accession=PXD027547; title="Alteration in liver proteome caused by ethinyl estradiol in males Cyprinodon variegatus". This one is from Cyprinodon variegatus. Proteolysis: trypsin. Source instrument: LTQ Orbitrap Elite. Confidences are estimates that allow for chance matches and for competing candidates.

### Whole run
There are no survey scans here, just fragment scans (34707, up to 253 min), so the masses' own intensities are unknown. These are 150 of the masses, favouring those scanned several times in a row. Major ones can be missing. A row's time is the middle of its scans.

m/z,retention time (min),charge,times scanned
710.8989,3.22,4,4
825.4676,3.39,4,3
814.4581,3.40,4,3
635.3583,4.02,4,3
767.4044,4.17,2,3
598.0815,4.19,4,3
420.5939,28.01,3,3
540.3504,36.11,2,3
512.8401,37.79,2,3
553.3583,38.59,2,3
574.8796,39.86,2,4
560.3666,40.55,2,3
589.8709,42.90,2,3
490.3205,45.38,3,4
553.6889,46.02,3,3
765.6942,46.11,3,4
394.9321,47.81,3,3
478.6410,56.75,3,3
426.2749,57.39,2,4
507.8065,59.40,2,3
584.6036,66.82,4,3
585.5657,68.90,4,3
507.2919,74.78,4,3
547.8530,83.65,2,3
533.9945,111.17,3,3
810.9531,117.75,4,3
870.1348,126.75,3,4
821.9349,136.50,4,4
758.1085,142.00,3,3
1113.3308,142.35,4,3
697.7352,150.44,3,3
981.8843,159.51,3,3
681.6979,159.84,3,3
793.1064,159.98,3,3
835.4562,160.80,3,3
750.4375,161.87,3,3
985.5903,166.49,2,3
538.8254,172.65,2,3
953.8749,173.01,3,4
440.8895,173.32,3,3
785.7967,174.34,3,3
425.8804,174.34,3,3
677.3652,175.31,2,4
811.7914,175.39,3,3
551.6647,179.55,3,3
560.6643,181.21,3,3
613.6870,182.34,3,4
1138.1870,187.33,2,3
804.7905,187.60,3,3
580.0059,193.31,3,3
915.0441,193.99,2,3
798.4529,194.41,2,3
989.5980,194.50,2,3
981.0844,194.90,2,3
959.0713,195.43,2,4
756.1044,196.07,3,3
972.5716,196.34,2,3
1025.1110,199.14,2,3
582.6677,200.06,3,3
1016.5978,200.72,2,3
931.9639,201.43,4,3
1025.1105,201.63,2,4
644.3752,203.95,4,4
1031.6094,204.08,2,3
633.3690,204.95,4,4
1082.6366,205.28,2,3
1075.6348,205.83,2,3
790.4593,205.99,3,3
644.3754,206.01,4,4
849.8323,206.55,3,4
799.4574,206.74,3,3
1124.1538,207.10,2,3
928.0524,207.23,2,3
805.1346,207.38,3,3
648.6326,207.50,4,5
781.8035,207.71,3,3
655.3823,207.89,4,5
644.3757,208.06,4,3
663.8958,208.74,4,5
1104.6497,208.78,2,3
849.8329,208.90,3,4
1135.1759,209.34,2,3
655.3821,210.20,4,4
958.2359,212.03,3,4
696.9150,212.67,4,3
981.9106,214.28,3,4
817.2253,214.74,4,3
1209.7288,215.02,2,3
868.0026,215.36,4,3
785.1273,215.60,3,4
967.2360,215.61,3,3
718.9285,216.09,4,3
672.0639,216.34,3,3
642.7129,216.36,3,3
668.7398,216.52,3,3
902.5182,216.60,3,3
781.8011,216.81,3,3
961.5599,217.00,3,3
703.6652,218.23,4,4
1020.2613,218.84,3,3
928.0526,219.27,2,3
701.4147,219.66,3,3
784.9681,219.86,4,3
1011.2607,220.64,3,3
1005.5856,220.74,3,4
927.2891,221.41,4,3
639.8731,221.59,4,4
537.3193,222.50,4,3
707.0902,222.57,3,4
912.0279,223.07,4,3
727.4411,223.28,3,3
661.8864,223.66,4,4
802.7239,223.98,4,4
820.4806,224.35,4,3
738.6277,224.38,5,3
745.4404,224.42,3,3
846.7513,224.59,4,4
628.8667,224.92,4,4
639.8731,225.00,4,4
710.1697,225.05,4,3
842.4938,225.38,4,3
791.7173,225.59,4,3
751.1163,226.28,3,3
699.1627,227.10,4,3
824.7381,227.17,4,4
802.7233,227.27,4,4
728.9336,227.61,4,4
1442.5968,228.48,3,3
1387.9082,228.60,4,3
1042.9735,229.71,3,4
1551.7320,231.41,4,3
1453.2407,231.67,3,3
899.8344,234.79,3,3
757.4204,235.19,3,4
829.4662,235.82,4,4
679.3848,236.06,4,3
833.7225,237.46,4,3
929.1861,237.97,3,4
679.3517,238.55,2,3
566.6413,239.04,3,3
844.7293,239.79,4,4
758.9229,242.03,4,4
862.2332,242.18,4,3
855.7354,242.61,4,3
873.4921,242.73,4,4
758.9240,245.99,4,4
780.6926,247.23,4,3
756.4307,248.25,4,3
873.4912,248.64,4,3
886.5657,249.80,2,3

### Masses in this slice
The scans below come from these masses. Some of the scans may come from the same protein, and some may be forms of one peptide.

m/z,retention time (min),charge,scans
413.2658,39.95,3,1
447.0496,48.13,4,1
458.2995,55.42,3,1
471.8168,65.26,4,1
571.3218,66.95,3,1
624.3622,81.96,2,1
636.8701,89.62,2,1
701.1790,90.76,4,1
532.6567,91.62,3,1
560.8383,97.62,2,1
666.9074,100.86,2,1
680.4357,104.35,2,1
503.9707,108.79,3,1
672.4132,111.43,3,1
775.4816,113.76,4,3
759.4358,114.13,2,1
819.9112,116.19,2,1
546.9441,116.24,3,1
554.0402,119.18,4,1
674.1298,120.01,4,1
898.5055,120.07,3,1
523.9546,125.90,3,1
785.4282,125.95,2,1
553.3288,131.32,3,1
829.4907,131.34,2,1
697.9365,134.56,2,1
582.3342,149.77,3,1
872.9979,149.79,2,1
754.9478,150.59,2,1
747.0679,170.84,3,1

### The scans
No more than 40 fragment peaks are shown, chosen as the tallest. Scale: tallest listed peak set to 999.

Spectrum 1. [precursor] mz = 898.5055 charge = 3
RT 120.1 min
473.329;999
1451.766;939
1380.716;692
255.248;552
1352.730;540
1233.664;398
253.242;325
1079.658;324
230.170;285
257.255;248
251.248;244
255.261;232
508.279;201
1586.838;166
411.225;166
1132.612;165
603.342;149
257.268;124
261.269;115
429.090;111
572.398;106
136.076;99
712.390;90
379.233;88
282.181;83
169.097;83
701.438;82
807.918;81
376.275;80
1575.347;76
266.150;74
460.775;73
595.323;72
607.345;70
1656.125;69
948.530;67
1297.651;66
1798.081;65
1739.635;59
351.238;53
Peak identities:
- 376.28: y1 +K(+229.16)
- 473.33: y2 +P
- 572.40: y3 +V
- 701.44: y4 +E
- 1079.66: y8
- 948.53: b4
- 1132.61: b6 +PS
- 1233.66: b7 +T
- 1380.72: b8 +F
- 1451.77: b9 +A
- 807.92: b10++ +Y
- 1352.73: a8
- 169.10: internal PA
- 266.15: internal PPA
- 282.18: internal PAL
- 379.23: internal PPAL
- 411.23: internal PALE
- 607.35: internal PPALEV
- 136.08: Y immonium
- 230.17: intact tag
Interpretation: (+229.16)-SNC(+57.02)K(+229.16)PSTFAYPPALEVPK(+229.16)
Confidence: 99%

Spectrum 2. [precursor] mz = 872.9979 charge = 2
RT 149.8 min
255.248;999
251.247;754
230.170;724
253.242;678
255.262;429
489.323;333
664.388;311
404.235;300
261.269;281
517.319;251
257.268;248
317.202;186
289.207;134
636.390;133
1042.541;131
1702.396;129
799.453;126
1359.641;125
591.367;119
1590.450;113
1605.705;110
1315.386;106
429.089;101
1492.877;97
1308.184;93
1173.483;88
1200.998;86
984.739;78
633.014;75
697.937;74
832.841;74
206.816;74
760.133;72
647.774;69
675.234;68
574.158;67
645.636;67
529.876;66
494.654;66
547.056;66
Peak identities:
- 591.37: y4
- 317.20: b1 +(+229.16)-S
- 404.24: b2 +S
- 517.32: b3 +L
- 664.39: b4 +F
- 289.21: a1
- 489.32: a3
- 636.39: a4
- 230.17: intact tag
Interpretation: (+229.16)-SSLFYVDLTGGK(+229.16)
Confidence: 90%

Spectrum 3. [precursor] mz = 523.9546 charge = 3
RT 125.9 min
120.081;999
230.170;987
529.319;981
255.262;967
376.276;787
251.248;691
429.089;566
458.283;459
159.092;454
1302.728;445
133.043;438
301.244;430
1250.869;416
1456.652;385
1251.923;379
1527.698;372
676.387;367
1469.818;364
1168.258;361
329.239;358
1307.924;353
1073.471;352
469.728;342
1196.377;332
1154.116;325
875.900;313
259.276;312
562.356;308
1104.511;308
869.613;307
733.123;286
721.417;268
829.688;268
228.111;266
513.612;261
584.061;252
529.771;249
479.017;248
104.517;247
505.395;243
Peak identities:
- 376.28: y1 +K(+229.16)
- 562.36: y2 +W
- 329.24: b1 +(+229.16)-V
- 458.28: b2 +E
- 529.32: b3 +A
- 676.39: b4 +F
- 301.24: a1
- 120.08: F immonium
- 133.04: C(cam) immonium
- 159.09: W immonium
- 230.17: intact tag
Interpretation: (+229.16)-VEAFC(+57.02)ATWK(+229.16)
Confidence: 99%

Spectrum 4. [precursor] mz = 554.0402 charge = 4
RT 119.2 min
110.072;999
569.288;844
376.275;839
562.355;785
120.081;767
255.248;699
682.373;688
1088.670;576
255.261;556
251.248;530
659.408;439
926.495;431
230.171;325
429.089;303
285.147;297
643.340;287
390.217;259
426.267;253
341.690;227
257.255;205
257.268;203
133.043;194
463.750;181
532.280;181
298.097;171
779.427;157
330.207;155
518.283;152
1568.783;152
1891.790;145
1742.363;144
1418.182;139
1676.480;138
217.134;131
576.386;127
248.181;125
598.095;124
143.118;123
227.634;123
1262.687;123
Peak identities:
- 376.28: y1 +K(+229.16)
- 562.36: y2 +W
- 659.41: y3 +P
- 330.21: y3++
- 227.63: b2++ +(+229.16)-SH
- 569.29: b3 +D
- 285.15: b3++
- 682.37: b4 +L
- 341.69: b4++
- 779.43: b5 +P
- 390.22: b5++
- 926.50: b6 +F
- 463.75: b6++
- 532.28: b7++ +H
- 426.27: a2
- 298.10: internal HC(+57.02)
- 110.07: H immonium
- 120.08: F immonium
- 133.04: C(cam) immonium
- 230.17: intact tag
Interpretation: (+229.16)-SHDLPFHC(+57.02)PSFPWK(+229.16)
Confidence: 99%

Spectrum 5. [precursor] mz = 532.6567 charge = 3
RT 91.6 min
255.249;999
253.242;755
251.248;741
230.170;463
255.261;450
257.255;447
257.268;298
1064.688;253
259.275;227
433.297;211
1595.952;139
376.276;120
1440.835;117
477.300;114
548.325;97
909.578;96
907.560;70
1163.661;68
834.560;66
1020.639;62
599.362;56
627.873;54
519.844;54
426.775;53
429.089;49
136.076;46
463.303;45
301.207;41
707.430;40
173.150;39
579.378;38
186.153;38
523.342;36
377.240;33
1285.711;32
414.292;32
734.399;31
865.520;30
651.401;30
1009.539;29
Peak identities:
- 376.28: y1 +K(+229.16)
- 433.30: y2 +G
- 548.33: y3 +N(+0.98)
- 734.40: y4 +W
- 377.24: b1 +(+229.16)-F
- 1163.66: b5
- 834.56: a3
- 1595.95: parent
- 230.17: intact tag
Interpretation: (+229.16)-FK(+229.16)QWN(+0.98)GK(+229.16)
Confidence: 85%

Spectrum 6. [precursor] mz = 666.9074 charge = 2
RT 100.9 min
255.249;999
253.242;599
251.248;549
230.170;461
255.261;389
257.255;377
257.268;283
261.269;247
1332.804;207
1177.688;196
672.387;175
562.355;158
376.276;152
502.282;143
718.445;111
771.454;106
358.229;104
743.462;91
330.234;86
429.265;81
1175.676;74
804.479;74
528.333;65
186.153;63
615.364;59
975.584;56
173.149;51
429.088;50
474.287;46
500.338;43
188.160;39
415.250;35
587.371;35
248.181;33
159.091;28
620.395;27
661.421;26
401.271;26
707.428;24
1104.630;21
Peak identities:
- 376.28: y1 +K(+229.16)
- 562.36: y2 +W
- 661.42: y3 +V
- 718.45: y4 +G
- 975.58: y7 +GSI
- 358.23: b1 +(+229.16)-Q
- 415.25: b2 +G
- 502.28: b3 +S
- 615.36: b4 +I
- 672.39: b5 +G
- 771.45: b6 +V
- 330.23: a1
- 474.29: a3
- 587.37: a4
- 743.46: a6
- 1332.80: parent
- 159.09: W immonium
- 230.17: intact tag
Interpretation: (+229.16)-QGSIGVWK(+229.16)
Confidence: 99%

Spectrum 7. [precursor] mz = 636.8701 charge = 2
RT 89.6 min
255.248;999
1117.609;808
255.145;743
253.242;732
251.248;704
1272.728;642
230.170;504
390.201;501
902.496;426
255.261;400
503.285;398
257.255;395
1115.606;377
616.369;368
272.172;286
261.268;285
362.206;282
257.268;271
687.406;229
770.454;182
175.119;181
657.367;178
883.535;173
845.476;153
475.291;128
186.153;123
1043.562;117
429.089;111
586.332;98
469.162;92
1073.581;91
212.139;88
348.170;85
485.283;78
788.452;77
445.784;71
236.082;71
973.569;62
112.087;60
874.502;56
Peak identities:
- 175.12: y1 +R
- 272.17: y2 +P
- 485.28: y5 +GGV
- 586.33: y6 +T
- 657.37: y7 +A
- 770.45: y8 +I
- 883.54: y9 +L
- 390.20: b1 +(+229.16)-C(+57.02)
- 503.29: b2 +L
- 616.37: b3 +I
- 687.41: b4 +A
- 788.45: b5 +T
- 845.48: b6 +G
- 902.50: b7 +G
- 255.15: y2-NH3
- 362.21: a1
- 475.29: a2
- 874.50: a7
- 1272.73: parent
- 112.09: R-NH3 immonium
- 230.17: intact tag
Interpretation: (+229.16)-C(+57.02)LIATGGVPR
Confidence: 99%

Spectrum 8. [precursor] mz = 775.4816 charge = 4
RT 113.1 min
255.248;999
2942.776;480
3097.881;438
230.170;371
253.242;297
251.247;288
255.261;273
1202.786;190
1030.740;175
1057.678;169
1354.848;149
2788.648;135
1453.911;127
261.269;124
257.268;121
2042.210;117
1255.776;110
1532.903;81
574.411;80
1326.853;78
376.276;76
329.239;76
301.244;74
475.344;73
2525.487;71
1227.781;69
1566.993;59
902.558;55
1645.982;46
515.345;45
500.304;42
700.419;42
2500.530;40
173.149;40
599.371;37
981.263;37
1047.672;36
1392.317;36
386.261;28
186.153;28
Peak identities:
- 376.28: y1 +K(+229.16)
- 475.34: y2 +V
- 574.41: y3 +V
- 1030.74: y5 +K(+229.16)V
- 1202.79: y7 +GD
- 1532.90: y10 +SQD
- 1645.98: y11 +I
- 2042.21: y15
- 2500.53: y17 +TK(+229.16)
- 329.24: b1 +(+229.16)-V
- 386.26: b2 +G
- 500.30: b3 +N
- 599.37: b4 +V
- 700.42: b5 +T
- 1057.68: b6 +K(+229.16)
- 1255.78: b8 +PT
- 1354.85: b9 +V
- 1453.91: b10 +V
- 1566.99: b11 +I
- 2525.49: b18
- 301.24: a1
- 1227.78: a8
- 1326.85: a9
- 230.17: intact tag
Interpretation: (+229.16)-VGNVTK(+229.16)PTVVISQDGDK(+229.16)VVVK(+229.16)
Confidence: 99%

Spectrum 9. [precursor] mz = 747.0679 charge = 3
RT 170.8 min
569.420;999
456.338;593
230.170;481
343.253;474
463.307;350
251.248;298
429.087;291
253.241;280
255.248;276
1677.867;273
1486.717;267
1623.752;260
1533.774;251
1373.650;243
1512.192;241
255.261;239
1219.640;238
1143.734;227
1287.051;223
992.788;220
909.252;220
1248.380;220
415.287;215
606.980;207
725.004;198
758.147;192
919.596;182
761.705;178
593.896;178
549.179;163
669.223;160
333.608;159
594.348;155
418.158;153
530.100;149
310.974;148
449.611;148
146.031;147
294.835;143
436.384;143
Peak identities:
- 463.31: y2 +SK(+229.16)
- 594.35: y3 +M
- 343.25: b1 +(+229.16)-L
- 456.34: b2 +L
- 569.42: b3 +L
- 230.17: intact tag
Interpretation: (+229.16)-LLLPFSC(+57.02)DDLNQMSK(+229.16)
Confidence: 75%

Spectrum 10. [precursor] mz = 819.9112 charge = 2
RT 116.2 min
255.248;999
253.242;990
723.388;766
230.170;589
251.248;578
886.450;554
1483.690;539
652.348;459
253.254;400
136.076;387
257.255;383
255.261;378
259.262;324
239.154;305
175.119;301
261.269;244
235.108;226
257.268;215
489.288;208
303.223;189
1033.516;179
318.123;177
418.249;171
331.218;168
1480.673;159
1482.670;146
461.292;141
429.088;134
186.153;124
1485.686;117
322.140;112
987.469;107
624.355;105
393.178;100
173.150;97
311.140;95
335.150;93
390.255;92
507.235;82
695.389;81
Peak identities:
- 175.12: y1 +R
- 335.15: y2 +C(+57.02)
- 507.24: y4 +AT
- 987.47: y8
- 331.22: b1 +(+229.16)-T
- 418.25: b2 +S
- 489.29: b3 +A
- 652.35: b4 +Y
- 723.39: b5 +A
- 886.45: b6 +Y
- 1033.52: b7 +F
- 318.12: y2-NH3
- 303.22: a1
- 390.26: a2
- 461.29: a3
- 624.36: a4
- 695.39: a5
- 322.14: internal SAY
- 393.18: internal SAYA
- 136.08: Y immonium
- 230.17: intact tag
Interpretation: (+229.16)-TSAYAYFVATC(+57.02)R
Confidence: 99%

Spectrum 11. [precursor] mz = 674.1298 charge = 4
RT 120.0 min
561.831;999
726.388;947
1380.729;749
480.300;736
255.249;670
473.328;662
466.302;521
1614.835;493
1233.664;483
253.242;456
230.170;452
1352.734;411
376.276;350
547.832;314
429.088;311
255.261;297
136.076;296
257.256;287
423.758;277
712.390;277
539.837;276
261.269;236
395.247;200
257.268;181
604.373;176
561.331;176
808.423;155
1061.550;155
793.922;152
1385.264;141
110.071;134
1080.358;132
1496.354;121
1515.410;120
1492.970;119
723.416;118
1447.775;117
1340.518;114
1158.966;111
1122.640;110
Same neutral mass as scan 1, at another charge and at about the same time. Shared peaks include scan 1's b7, b8, y1 and y2.
Peak identities:
- 376.28: y1 +K(+229.16)
- 473.33: y2 +P
- 1233.66: b7
- 1380.73: b8 +F
- 726.39: b9++ +A
- 1614.84: b10 +Y
- 1061.55: b15++
- 1352.73: a8
- 136.08: Y immonium
- 230.17: intact tag
Interpretation: (+229.16)-SNC(+57.02)K(+229.16)PSTFAYPPALEVPK(+229.16)
Confidence: 90%

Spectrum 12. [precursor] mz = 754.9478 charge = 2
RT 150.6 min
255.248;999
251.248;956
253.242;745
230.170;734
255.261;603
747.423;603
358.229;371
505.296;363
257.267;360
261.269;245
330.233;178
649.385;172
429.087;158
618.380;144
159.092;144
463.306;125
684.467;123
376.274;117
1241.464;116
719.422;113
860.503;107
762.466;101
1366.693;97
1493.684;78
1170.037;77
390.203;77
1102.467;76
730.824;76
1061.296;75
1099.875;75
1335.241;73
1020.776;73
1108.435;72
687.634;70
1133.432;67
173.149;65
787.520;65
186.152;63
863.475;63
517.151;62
Peak identities:
- 376.27: y1 +K(+229.16)
- 463.31: y2 +S
- 649.39: y3 +W
- 762.47: y4 +I
- 358.23: b1 +(+229.16)-Q
- 505.30: b2 +F
- 618.38: b3 +L
- 747.42: b4 +E
- 860.50: b5 +I
- 330.23: a1
- 719.42: a4
- 390.20: internal FLE
- 159.09: W immonium
- 230.17: intact tag
Interpretation: (+229.16)-QFLEIWSK(+229.16)
Confidence: 99%

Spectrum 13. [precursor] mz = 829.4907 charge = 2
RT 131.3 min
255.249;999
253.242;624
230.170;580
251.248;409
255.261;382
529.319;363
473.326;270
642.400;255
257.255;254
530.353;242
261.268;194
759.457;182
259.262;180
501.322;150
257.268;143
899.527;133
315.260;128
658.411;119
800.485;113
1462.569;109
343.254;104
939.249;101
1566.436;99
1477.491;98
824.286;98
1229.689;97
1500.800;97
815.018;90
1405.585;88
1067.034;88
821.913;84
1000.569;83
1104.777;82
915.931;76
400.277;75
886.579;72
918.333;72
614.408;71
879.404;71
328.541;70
Peak identities:
- 473.33: y2 +PK(+229.16)
- 530.35: y3 +G
- 658.41: y4 +Q
- 759.46: y5 +T
- 343.25: b1 +(+229.16)-L
- 400.28: b2 +G
- 529.32: b3 +E
- 642.40: b4 +L
- 899.53: b6 +WA
- 1000.57: b7 +T
- 315.26: a1
- 501.32: a3
- 614.41: a4
- 230.17: intact tag
Interpretation: (+229.16)-LGELWATQGPK(+229.16)
Confidence: 99%

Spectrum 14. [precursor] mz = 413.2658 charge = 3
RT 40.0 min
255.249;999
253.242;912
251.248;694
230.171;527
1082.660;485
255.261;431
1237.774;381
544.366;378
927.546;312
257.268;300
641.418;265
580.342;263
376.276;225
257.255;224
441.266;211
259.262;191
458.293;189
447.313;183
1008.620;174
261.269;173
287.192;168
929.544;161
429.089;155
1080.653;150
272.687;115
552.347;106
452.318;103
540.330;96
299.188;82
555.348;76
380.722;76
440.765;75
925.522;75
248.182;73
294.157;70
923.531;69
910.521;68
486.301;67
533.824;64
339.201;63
Peak identities:
- 376.28: y1 +K(+229.16)
- 447.31: y2 +A
- 544.37: y3 +P
- 272.69: y3++
- 641.42: y4 +P
- 287.19: b1 +(+229.16)-G
- 441.27: b3 +PG
- 299.19: b4++ +R
- 580.34: b4-NH3
- 339.20: b5-NH3++
- 1237.77: parent
- 230.17: intact tag
Interpretation: (+229.16)-GPGRPPAK(+229.16)
Confidence: 99%

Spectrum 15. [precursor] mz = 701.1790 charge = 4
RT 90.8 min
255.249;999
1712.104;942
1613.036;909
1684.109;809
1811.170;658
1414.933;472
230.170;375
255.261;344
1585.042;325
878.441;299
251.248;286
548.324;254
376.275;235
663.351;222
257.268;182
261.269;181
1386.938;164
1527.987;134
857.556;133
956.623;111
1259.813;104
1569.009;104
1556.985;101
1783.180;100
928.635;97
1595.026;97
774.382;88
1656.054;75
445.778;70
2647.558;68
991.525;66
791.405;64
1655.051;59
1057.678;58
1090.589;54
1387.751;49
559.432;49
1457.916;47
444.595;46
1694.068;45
Peak identities:
- 376.28: y1 +K(+229.16)
- 548.32: y3 +GD
- 663.35: y4 +D
- 791.41: y5 +Q
- 878.44: y6 +S
- 991.53: y7 +I
- 1090.59: y8 +V
- 1387.75: y11 +PTV
- 857.56: b4
- 956.62: b5 +V
- 1057.68: b6 +T
- 1414.93: b7 +K(+229.16)
- 1613.04: b9 +PT
- 1712.10: b10 +V
- 1811.17: b11 +V
- 774.38: y5-NH3
- 1595.03: b9-H2O
- 559.43: a1
- 928.64: a5
- 1386.94: a7
- 1585.04: a9
- 1684.11: a10
- 1783.18: a11
- 230.17: intact tag
Interpretation: (+229.16)-K(+229.16)VGNVTK(+229.16)PTVVISQDGDK(+229.16)
Confidence: 99%

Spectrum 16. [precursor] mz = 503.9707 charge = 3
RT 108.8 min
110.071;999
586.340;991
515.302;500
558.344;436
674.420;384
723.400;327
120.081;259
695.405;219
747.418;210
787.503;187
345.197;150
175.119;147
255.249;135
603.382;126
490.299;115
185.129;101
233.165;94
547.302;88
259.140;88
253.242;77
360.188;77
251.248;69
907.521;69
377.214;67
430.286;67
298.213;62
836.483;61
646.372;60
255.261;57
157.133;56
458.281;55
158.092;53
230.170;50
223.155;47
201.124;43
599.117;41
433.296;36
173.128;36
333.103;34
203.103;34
Peak identities:
- 175.12: y1 +R
- 377.21: y3 +TT
- 490.30: y4 +L
- 603.38: y5 +I
- 674.42: y6 +A
- 787.50: y7 +L
- 345.20: b1 +(+229.16)-D
- 458.28: b2 +I
- 515.30: b3 +G
- 586.34: b4 +A
- 723.40: b5 +H
- 836.48: b6 +L
- 907.52: b7 +A
- 158.09: y1-NH3
- 259.14: y2-NH3
- 360.19: y3-NH3
- 558.34: b9-H2O++
- 430.29: a2
- 695.41: a5
- 157.13: internal LA-CO
- 185.13: internal LA
- 203.10: internal TT
- 298.21: internal LAI
- 110.07: H immonium
- 230.17: intact tag
Interpretation: (+229.16)-DIGAHLAILTTR
Confidence: 99%

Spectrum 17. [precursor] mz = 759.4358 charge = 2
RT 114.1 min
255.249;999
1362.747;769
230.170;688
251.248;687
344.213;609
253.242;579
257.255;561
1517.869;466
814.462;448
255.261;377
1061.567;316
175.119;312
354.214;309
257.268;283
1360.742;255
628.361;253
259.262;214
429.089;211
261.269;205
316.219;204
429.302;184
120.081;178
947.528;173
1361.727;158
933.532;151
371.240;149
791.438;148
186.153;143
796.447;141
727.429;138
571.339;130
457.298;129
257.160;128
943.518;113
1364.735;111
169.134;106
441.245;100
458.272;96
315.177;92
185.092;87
Peak identities:
- 175.12: y1 +R
- 371.24: y3 +PV
- 458.27: y4 +S
- 791.44: y7 +SFV
- 947.53: y9 +GV
- 1061.57: y10 +N
- 344.21: b1 +(+229.16)-N
- 457.30: b2 +I
- 571.34: b3 +N
- 628.36: b4 +G
- 727.43: b5 +V
- 814.46: b6 +S
- 257.16: y2-NH3
- 354.21: y3-NH3
- 441.25: y4-NH3
- 796.45: b6-H2O
- 943.52: b7-H2O
- 316.22: a1
- 429.30: a2
- 1517.87: parent
- 120.08: F immonium
- 230.17: intact tag
Interpretation: (+229.16)-NINGVSFVSPVR
Confidence: 99%

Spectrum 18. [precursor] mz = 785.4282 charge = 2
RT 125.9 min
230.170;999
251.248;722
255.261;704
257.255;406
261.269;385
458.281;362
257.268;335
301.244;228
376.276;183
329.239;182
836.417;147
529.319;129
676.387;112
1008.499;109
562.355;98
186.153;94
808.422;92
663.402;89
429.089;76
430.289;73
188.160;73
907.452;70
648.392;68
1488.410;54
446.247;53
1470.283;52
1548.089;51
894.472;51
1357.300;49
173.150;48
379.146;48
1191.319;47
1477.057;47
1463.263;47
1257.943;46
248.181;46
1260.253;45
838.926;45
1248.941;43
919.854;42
Same neutral mass as scan 3, at another charge and at about the same time. Recurring here: that scan's b1, b2, b3, b4, y1 and y2.
Peak identities:
- 376.28: y1 +K(+229.16)
- 562.36: y2 +W
- 663.40: y3 +T
- 894.47: y5 +C(+57.02)A
- 329.24: b1 +(+229.16)-V
- 458.28: b2 +E
- 529.32: b3 +A
- 676.39: b4 +F
- 836.42: b5 +C(+57.02)
- 907.45: b6 +A
- 1008.50: b7 +T
- 301.24: a1
- 430.29: a2
- 648.39: a4
- 808.42: a5
- 379.15: internal AFC(+57.02)
- 230.17: intact tag
Interpretation: (+229.16)-VEAFC(+57.02)ATWK(+229.16)
Confidence: 99%

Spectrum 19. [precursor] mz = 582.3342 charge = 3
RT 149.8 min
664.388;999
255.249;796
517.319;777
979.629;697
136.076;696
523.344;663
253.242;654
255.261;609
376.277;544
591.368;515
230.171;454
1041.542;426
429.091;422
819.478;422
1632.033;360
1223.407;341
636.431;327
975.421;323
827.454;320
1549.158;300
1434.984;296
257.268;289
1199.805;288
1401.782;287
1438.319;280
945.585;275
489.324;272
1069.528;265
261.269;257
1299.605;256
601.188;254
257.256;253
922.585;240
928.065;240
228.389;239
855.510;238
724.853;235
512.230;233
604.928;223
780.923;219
The same neutral mass as scan 2, in a different charge state and at about the same time. Shared peaks include scan 2's b3, b4 and y4.
Peak identities:
- 376.28: y1 +K(+229.16)
- 591.37: y4 +TGG
- 819.48: y6 +DL
- 517.32: b3 +(+229.16)-SSL
- 664.39: b4 +F
- 827.45: b5 +Y
- 1041.54: b7 +VD
- 489.32: a3
- 136.08: Y immonium
- 230.17: intact tag
Interpretation: (+229.16)-SSLFYVDLTGGK(+229.16)
Confidence: 99%

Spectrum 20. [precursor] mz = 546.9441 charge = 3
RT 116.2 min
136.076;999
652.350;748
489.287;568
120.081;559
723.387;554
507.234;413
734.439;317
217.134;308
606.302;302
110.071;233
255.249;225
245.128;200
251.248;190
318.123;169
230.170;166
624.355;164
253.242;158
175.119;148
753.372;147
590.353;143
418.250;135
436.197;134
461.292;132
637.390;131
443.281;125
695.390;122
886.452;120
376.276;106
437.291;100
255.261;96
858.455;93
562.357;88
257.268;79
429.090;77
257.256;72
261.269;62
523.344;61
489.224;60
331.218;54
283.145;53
The same neutral mass as scan 10, in a different charge state and at about the same time. Recurring here: that scan's b1, b2, b3, b4, b5, b6, y1 and y4.
Peak identities:
- 175.12: y1 +R
- 436.20: y3 +TC(+57.02)
- 507.23: y4 +A
- 606.30: y5 +V
- 753.37: y6 +F
- 331.22: b1 +(+229.16)-T
- 418.25: b2 +S
- 489.29: b3 +A
- 652.35: b4 +Y
- 723.39: b5 +A
- 886.45: b6 +Y
- 318.12: y2-NH3
- 489.22: y4-H2O
- 461.29: a3
- 624.36: a4
- 695.39: a5
- 858.46: a6
- 120.08: F immonium
- 136.08: Y immonium
- 230.17: intact tag
Interpretation: (+229.16)-TSAYAYFVATC(+57.02)R
Confidence: 99%

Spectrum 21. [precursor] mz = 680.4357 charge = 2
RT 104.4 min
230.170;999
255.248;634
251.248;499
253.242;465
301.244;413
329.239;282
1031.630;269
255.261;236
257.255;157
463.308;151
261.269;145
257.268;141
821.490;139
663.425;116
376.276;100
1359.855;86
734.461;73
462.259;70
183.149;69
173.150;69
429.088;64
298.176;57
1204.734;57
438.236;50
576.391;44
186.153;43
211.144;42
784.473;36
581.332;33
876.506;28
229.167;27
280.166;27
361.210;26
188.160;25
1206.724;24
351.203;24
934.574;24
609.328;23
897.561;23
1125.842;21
Peak identities:
- 376.28: y1 +K(+229.16)
- 463.31: y2 +S
- 576.39: y3 +I
- 663.43: y4 +S
- 734.46: y5 +A
- 821.49: y6 +S
- 934.57: y7 +L
- 1031.63: y8 +P
- 329.24: b1 +(+229.16)-V
- 784.47: b6
- 897.56: b7 +I
- 301.24: a1
- 1359.86: parent
- 280.17: internal PLS-H2O
- 298.18: internal PLS
- 230.17: intact tag
Interpretation: (+229.16)-VPLSASISK(+229.16)
Confidence: 99%

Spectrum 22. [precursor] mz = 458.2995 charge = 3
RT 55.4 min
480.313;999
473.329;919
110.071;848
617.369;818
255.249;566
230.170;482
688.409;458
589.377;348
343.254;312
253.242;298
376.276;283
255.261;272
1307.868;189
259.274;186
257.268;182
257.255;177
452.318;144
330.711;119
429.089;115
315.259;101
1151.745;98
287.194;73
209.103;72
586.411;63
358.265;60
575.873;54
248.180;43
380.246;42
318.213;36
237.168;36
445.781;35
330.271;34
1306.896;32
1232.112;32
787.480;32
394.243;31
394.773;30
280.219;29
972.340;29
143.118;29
Peak identities:
- 376.28: y1 +K(+229.16)
- 473.33: y2 +P
- 237.17: y2++
- 586.41: y3 +I
- 343.25: b1 +(+229.16)-L
- 480.31: b2 +H
- 617.37: b3 +H
- 688.41: b4 +A
- 787.48: b5 +V
- 394.24: b5++
- 358.27: y1-H2O
- 315.26: a1
- 452.32: a2
- 589.38: a3
- 209.10: internal HA
- 110.07: H immonium
- 230.17: intact tag
Interpretation: (+229.16)-LHHAVIPK(+229.16)
Confidence: 99%

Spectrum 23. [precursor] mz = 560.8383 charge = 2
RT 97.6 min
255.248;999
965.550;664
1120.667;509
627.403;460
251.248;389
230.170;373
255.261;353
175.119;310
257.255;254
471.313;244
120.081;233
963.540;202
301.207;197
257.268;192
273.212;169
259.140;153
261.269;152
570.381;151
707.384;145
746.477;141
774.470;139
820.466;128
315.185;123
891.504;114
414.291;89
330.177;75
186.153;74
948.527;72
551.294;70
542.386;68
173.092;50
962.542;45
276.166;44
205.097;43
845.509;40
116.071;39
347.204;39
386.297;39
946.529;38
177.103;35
Peak identities:
- 175.12: y1 +R
- 276.17: y2 +T
- 347.20: y3 +A
- 551.29: y5 +GF
- 707.38: y7 +GV
- 820.47: y8 +L
- 301.21: b1 +(+229.16)-A
- 414.29: b2 +L
- 471.31: b3 +G
- 570.38: b4 +V
- 627.40: b5 +G
- 774.47: b6 +F
- 845.51: b7 +A
- 259.14: y2-NH3
- 330.18: y3-NH3
- 273.21: a1
- 386.30: a2
- 542.39: a4
- 746.48: a6
- 1120.67: parent
- 120.08: F immonium
- 230.17: intact tag
Interpretation: (+229.16)-ALGVGFATR
Confidence: 99%

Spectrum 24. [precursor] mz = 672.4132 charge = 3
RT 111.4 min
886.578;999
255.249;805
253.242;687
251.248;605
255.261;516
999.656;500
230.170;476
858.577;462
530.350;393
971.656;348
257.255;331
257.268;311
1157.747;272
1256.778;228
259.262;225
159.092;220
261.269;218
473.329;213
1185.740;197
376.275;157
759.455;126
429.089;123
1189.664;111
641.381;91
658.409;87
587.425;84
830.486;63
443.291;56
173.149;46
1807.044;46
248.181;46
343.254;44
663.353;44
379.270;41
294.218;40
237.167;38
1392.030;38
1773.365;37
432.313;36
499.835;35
Compared with scan 13, the neutral mass is about 357.25 Da heavier. Recurring here: that scan's y2, y3, y4 and y5. Shifted by that mass: that scan's b3 to 886.58 (b4 here), b4 to 999.66 (b5 here), b6 to 1256.78 (b7 here).
Peak identities:
- 376.28: y1 +K(+229.16)
- 473.33: y2 +P
- 237.17: y2++
- 530.35: y3 +G
- 658.41: y4 +Q
- 759.46: y5 +T
- 830.49: y6 +A
- 587.43: b1 +(+229.16)-K(+229.16)
- 294.22: b1++
- 379.27: b3++ +LG
- 886.58: b4 +E
- 999.66: b5 +L
- 1185.74: b6 +W
- 1256.78: b7 +A
- 641.38: y4-NH3
- 858.58: a4
- 1157.75: a6
- 159.09: W immonium
- 230.17: intact tag
Interpretation: (+229.16)-K(+229.16)LGELWATQGPK(+229.16)
Confidence: 99%

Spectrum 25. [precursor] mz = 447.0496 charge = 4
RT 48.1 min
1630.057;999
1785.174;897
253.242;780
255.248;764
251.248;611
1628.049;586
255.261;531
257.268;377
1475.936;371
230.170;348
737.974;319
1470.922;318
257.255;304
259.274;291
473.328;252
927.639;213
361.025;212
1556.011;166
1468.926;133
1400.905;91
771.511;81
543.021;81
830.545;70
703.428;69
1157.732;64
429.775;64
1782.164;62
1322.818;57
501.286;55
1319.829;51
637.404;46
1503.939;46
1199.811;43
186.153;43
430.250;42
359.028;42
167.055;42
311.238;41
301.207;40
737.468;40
Peak identities:
- 473.33: y2 +PK(+229.16)
- 927.64: y4 +PK(+229.16)
- 301.21: b1 +(+229.16)-A
- 430.25: b2 +E
- 501.29: b3 +A
- 429.78: b4++ +K(+229.16)
- 1785.17: parent
- 230.17: intact tag
Interpretation: (+229.16)-AEAK(+229.16)PK(+229.16)PK(+229.16)
Confidence: 85%

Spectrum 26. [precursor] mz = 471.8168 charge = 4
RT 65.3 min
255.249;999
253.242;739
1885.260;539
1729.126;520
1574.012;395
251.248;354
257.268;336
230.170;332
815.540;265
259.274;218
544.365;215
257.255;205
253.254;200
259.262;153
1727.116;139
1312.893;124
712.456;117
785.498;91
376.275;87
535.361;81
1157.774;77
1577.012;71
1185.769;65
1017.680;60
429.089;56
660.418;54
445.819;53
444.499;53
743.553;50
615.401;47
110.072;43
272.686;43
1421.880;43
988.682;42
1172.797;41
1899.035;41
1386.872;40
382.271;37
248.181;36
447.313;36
Peak identities:
- 376.28: y1 +K(+229.16)
- 447.31: y2 +A
- 544.37: y3 +P
- 272.69: y3++
- 615.40: y4 +A
- 712.46: y5 +P
- 535.36: y6++ +K(+229.16)
- 815.54: b3 +(+229.16)-LK(+229.16)D
- 1172.80: b4 +K(+229.16)
- 230.17: intact tag
Interpretation: (+229.16)-LK(+229.16)DK(+229.16)PAPAK(+229.16)
Confidence: 90%

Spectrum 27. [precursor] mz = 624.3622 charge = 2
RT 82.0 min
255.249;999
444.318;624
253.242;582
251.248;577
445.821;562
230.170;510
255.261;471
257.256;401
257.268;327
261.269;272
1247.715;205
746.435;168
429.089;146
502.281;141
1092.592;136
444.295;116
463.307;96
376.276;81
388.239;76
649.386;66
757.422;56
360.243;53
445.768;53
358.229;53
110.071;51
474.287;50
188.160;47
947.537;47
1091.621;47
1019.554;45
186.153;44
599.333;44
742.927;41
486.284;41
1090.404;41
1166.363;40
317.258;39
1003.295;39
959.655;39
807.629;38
Peak identities:
- 376.28: y1 +K(+229.16)
- 463.31: y2 +S
- 649.39: y3 +W
- 746.44: y4 +P
- 388.24: b2 +(+229.16)-GT
- 502.28: b3 +N
- 599.33: b4 +P
- 360.24: a2
- 474.29: a3
- 1247.72: parent
- 230.17: intact tag
Interpretation: (+229.16)-GTNPWSK(+229.16)
Confidence: 90%

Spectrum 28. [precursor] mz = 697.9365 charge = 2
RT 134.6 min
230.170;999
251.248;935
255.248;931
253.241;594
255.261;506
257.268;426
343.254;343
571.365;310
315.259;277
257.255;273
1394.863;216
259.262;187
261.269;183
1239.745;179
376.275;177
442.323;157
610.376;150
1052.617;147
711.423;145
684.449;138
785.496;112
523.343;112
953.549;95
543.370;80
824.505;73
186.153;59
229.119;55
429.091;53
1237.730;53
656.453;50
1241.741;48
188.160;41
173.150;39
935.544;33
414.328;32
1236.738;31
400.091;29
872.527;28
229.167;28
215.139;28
Peak identities:
- 376.28: y1 +K(+229.16)
- 523.34: y2 +F
- 610.38: y3 +S
- 711.42: y4 +T
- 824.51: y5 +L
- 953.55: y6 +E
- 1052.62: y7 +V
- 343.25: b1 +(+229.16)-I
- 442.32: b2 +V
- 571.37: b3 +E
- 684.45: b4 +L
- 785.50: b5 +T
- 872.53: b6 +S
- 935.54: y6-H2O
- 315.26: a1
- 414.33: a2
- 543.37: a3
- 656.45: a4
- 1394.86: parent
- 230.17: intact tag
Interpretation: (+229.16)-IVELTSFK(+229.16)
Confidence: 99%

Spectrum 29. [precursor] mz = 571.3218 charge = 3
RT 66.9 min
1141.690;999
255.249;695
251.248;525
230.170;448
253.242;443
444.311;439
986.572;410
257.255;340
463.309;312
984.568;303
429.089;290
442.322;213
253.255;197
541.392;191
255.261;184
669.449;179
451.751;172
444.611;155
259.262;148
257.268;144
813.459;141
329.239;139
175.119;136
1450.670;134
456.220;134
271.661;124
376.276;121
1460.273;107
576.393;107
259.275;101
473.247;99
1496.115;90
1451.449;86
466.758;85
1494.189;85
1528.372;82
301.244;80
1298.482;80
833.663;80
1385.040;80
Peak identities: no assignments
Interpretation: unassigned

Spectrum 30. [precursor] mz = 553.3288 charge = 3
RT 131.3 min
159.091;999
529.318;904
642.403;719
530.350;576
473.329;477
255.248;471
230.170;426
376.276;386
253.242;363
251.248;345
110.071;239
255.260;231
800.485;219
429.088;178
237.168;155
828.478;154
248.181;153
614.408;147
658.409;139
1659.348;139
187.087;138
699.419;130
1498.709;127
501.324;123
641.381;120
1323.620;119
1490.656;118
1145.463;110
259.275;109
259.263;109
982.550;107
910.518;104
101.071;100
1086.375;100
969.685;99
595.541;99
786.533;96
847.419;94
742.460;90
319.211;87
Same neutral mass as scan 13, at another charge and at about the same time. Recurring here: that scan's b3, b4, y2, y3 and y4.
Peak identities:
- 376.28: y1 +K(+229.16)
- 473.33: y2 +P
- 237.17: y2++
- 530.35: y3 +G
- 658.41: y4 +Q
- 529.32: b3 +(+229.16)-LGE
- 642.40: b4 +L
- 828.48: b5 +W
- 641.38: y4-NH3
- 982.55: b7-H2O
- 501.32: a3
- 614.41: a4
- 800.49: a5
- 101.07: Q immonium
- 159.09: W immonium
- 230.17: intact tag
Interpretation: (+229.16)-LGELWATQGPK(+229.16)
Confidence: 99%

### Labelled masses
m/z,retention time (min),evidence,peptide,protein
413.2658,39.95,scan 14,(+229.16)-GPGRPPAK(+229.16),High mobility group protein B2 (A0A3Q2DWK4)
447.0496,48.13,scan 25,(+229.16)-AEAK(+229.16)PK(+229.16)PK(+229.16),High mobility group nucleosome binding domain 1b (A0A3Q2DRI4)
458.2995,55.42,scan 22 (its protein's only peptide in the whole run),(+229.16)-LHHAVIPK(+229.16),"NADH dehydrogenase [ubiquinone] 1 alpha subcomplex subunit 9, mitochondrial (A0A3Q2CG46) (rests on one peptide)"
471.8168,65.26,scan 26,(+229.16)-LK(+229.16)DK(+229.16)PAPAK(+229.16),High mobility group nucleosome binding domain 1b (A0A3Q2DRI4)
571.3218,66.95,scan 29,unassigned,-
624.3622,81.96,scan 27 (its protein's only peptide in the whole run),(+229.16)-GTNPWSK(+229.16),Pyruvate dehydrogenase E1 component subunit alpha (A0A3Q2E9D4) (rests on one peptide)
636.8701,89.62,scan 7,(+229.16)-C(+57.02)LIATGGVPR,"Apoptosis-inducing factor 1, mitochondrial (A0A3Q2GLN5)"
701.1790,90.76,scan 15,(+229.16)-K(+229.16)VGNVTK(+229.16)PTVVISQDGDK(+229.16),Cellular retinoic acid-binding protein 1 (A0A3Q2DP56)
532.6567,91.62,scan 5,(+229.16)-FK(+229.16)QWN(+0.98)GK(+229.16),"Apoptosis-inducing factor 1, mitochondrial (A0A3Q2GLN5)"
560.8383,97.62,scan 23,(+229.16)-ALGVGFATR,Cellular retinoic acid-binding protein 1 (A0A3Q2DP56)
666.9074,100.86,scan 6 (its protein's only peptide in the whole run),(+229.16)-QGSIGVWK(+229.16),Transporter (A0A3Q2CHI7) (rests on one peptide)
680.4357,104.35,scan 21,(+229.16)-VPLSASISK(+229.16),Kininogen-1-like (A0A3Q2GHY2)
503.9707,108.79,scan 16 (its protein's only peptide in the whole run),(+229.16)-DIGAHLAILTTR,"C-type lectin domain family 17, member A-like (A0A3Q2EJN7) (rests on one peptide)"
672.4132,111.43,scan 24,(+229.16)-K(+229.16)LGELWATQGPK(+229.16),High mobility group protein B2 (A0A3Q2DWK4)
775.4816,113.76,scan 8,(+229.16)-VGNVTK(+229.16)PTVVISQDGDK(+229.16)VVVK(+229.16),Cellular retinoic acid-binding protein 1 (A0A3Q2DP56)
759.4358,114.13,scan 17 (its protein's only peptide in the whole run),(+229.16)-NINGVSFVSPVR,Dipeptidyl peptidase 1 (A0A3Q2G0X3) (rests on one peptide)
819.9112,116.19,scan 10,(+229.16)-TSAYAYFVATC(+57.02)R,High mobility group protein B2 (A0A3Q2DWK4)
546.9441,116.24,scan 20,(+229.16)-TSAYAYFVATC(+57.02)R,High mobility group protein B2 (A0A3Q2DWK4)
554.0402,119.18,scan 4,(+229.16)-SHDLPFHC(+57.02)PSFPWK(+229.16),Kininogen-1-like (A0A3Q2GHY2)
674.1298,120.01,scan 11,(+229.16)-SNC(+57.02)K(+229.16)PSTFAYPPALEVPK(+229.16),26S proteasome non-ATPase regulatory subunit 1 (A0A3Q2E1T3)
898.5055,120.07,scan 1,(+229.16)-SNC(+57.02)K(+229.16)PSTFAYPPALEVPK(+229.16),26S proteasome non-ATPase regulatory subunit 1 (A0A3Q2E1T3)
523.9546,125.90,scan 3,(+229.16)-VEAFC(+57.02)ATWK(+229.16),Cellular retinoic acid-binding protein 1 (A0A3Q2DP56)
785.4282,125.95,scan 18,(+229.16)-VEAFC(+57.02)ATWK(+229.16),Cellular retinoic acid-binding protein 1 (A0A3Q2DP56)
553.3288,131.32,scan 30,(+229.16)-LGELWATQGPK(+229.16),High mobility group protein B2 (A0A3Q2DWK4)
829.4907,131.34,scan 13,(+229.16)-LGELWATQGPK(+229.16),High mobility group protein B2 (A0A3Q2DWK4)
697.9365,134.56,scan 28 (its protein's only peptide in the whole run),(+229.16)-IVELTSFK(+229.16),Sulfotransferase (A0A3Q2E8V0) (rests on one peptide)
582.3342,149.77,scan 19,(+229.16)-SSLFYVDLTGGK(+229.16),Acylamino-acid-releasing enzyme (A0A3Q2E8I8)
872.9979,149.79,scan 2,(+229.16)-SSLFYVDLTGGK(+229.16),Acylamino-acid-releasing enzyme (A0A3Q2E8I8)
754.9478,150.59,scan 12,(+229.16)-QFLEIWSK(+229.16),Acylamino-acid-releasing enzyme (A0A3Q2E8I8)
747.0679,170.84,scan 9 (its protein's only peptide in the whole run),(+229.16)-LLLPFSC(+57.02)DDLNQMSK(+229.16) (uncertain),"NLR family member X1 (A0A3Q2CSM2), if the peptide is right (rests on one peptide)"

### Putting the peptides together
- Scans 2, 12 and 19: 2 peptides of Acylamino-acid-releasing enzyme (A0A3Q2E8I8). These scans cover residues 116-123 and 276-287 of its 732 residues.
- Scans 3, 8, 15, 18 and 23: 4 peptides of Cellular retinoic acid-binding protein 1 (A0A3Q2DP56). These scans cover residues 2-10 and 23-53 of its 132 residues.
- Scans 4 and 21: 2 peptides of Kininogen-1-like (A0A3Q2GHY2). These scans cover residues 163-171 and 320-333 of its 370 residues.
- Scans 5 and 7: 2 peptides of Apoptosis-inducing factor 1, mitochondrial (A0A3Q2GLN5). These scans cover residues 223-229 and 286-295 of its 640 residues.
- Scans 10, 13, 14, 20, 24 and 30: 4 peptides of High mobility group protein B2 (A0A3Q2DWK4). These scans cover residues 12-23, 128-139 and 178-185 of its 213 residues.
- Scans 25 and 26: 2 peptides of High mobility group nucleosome binding domain 1b (A0A3Q2DRI4). These scans cover residues 14-30 of its 81 residues.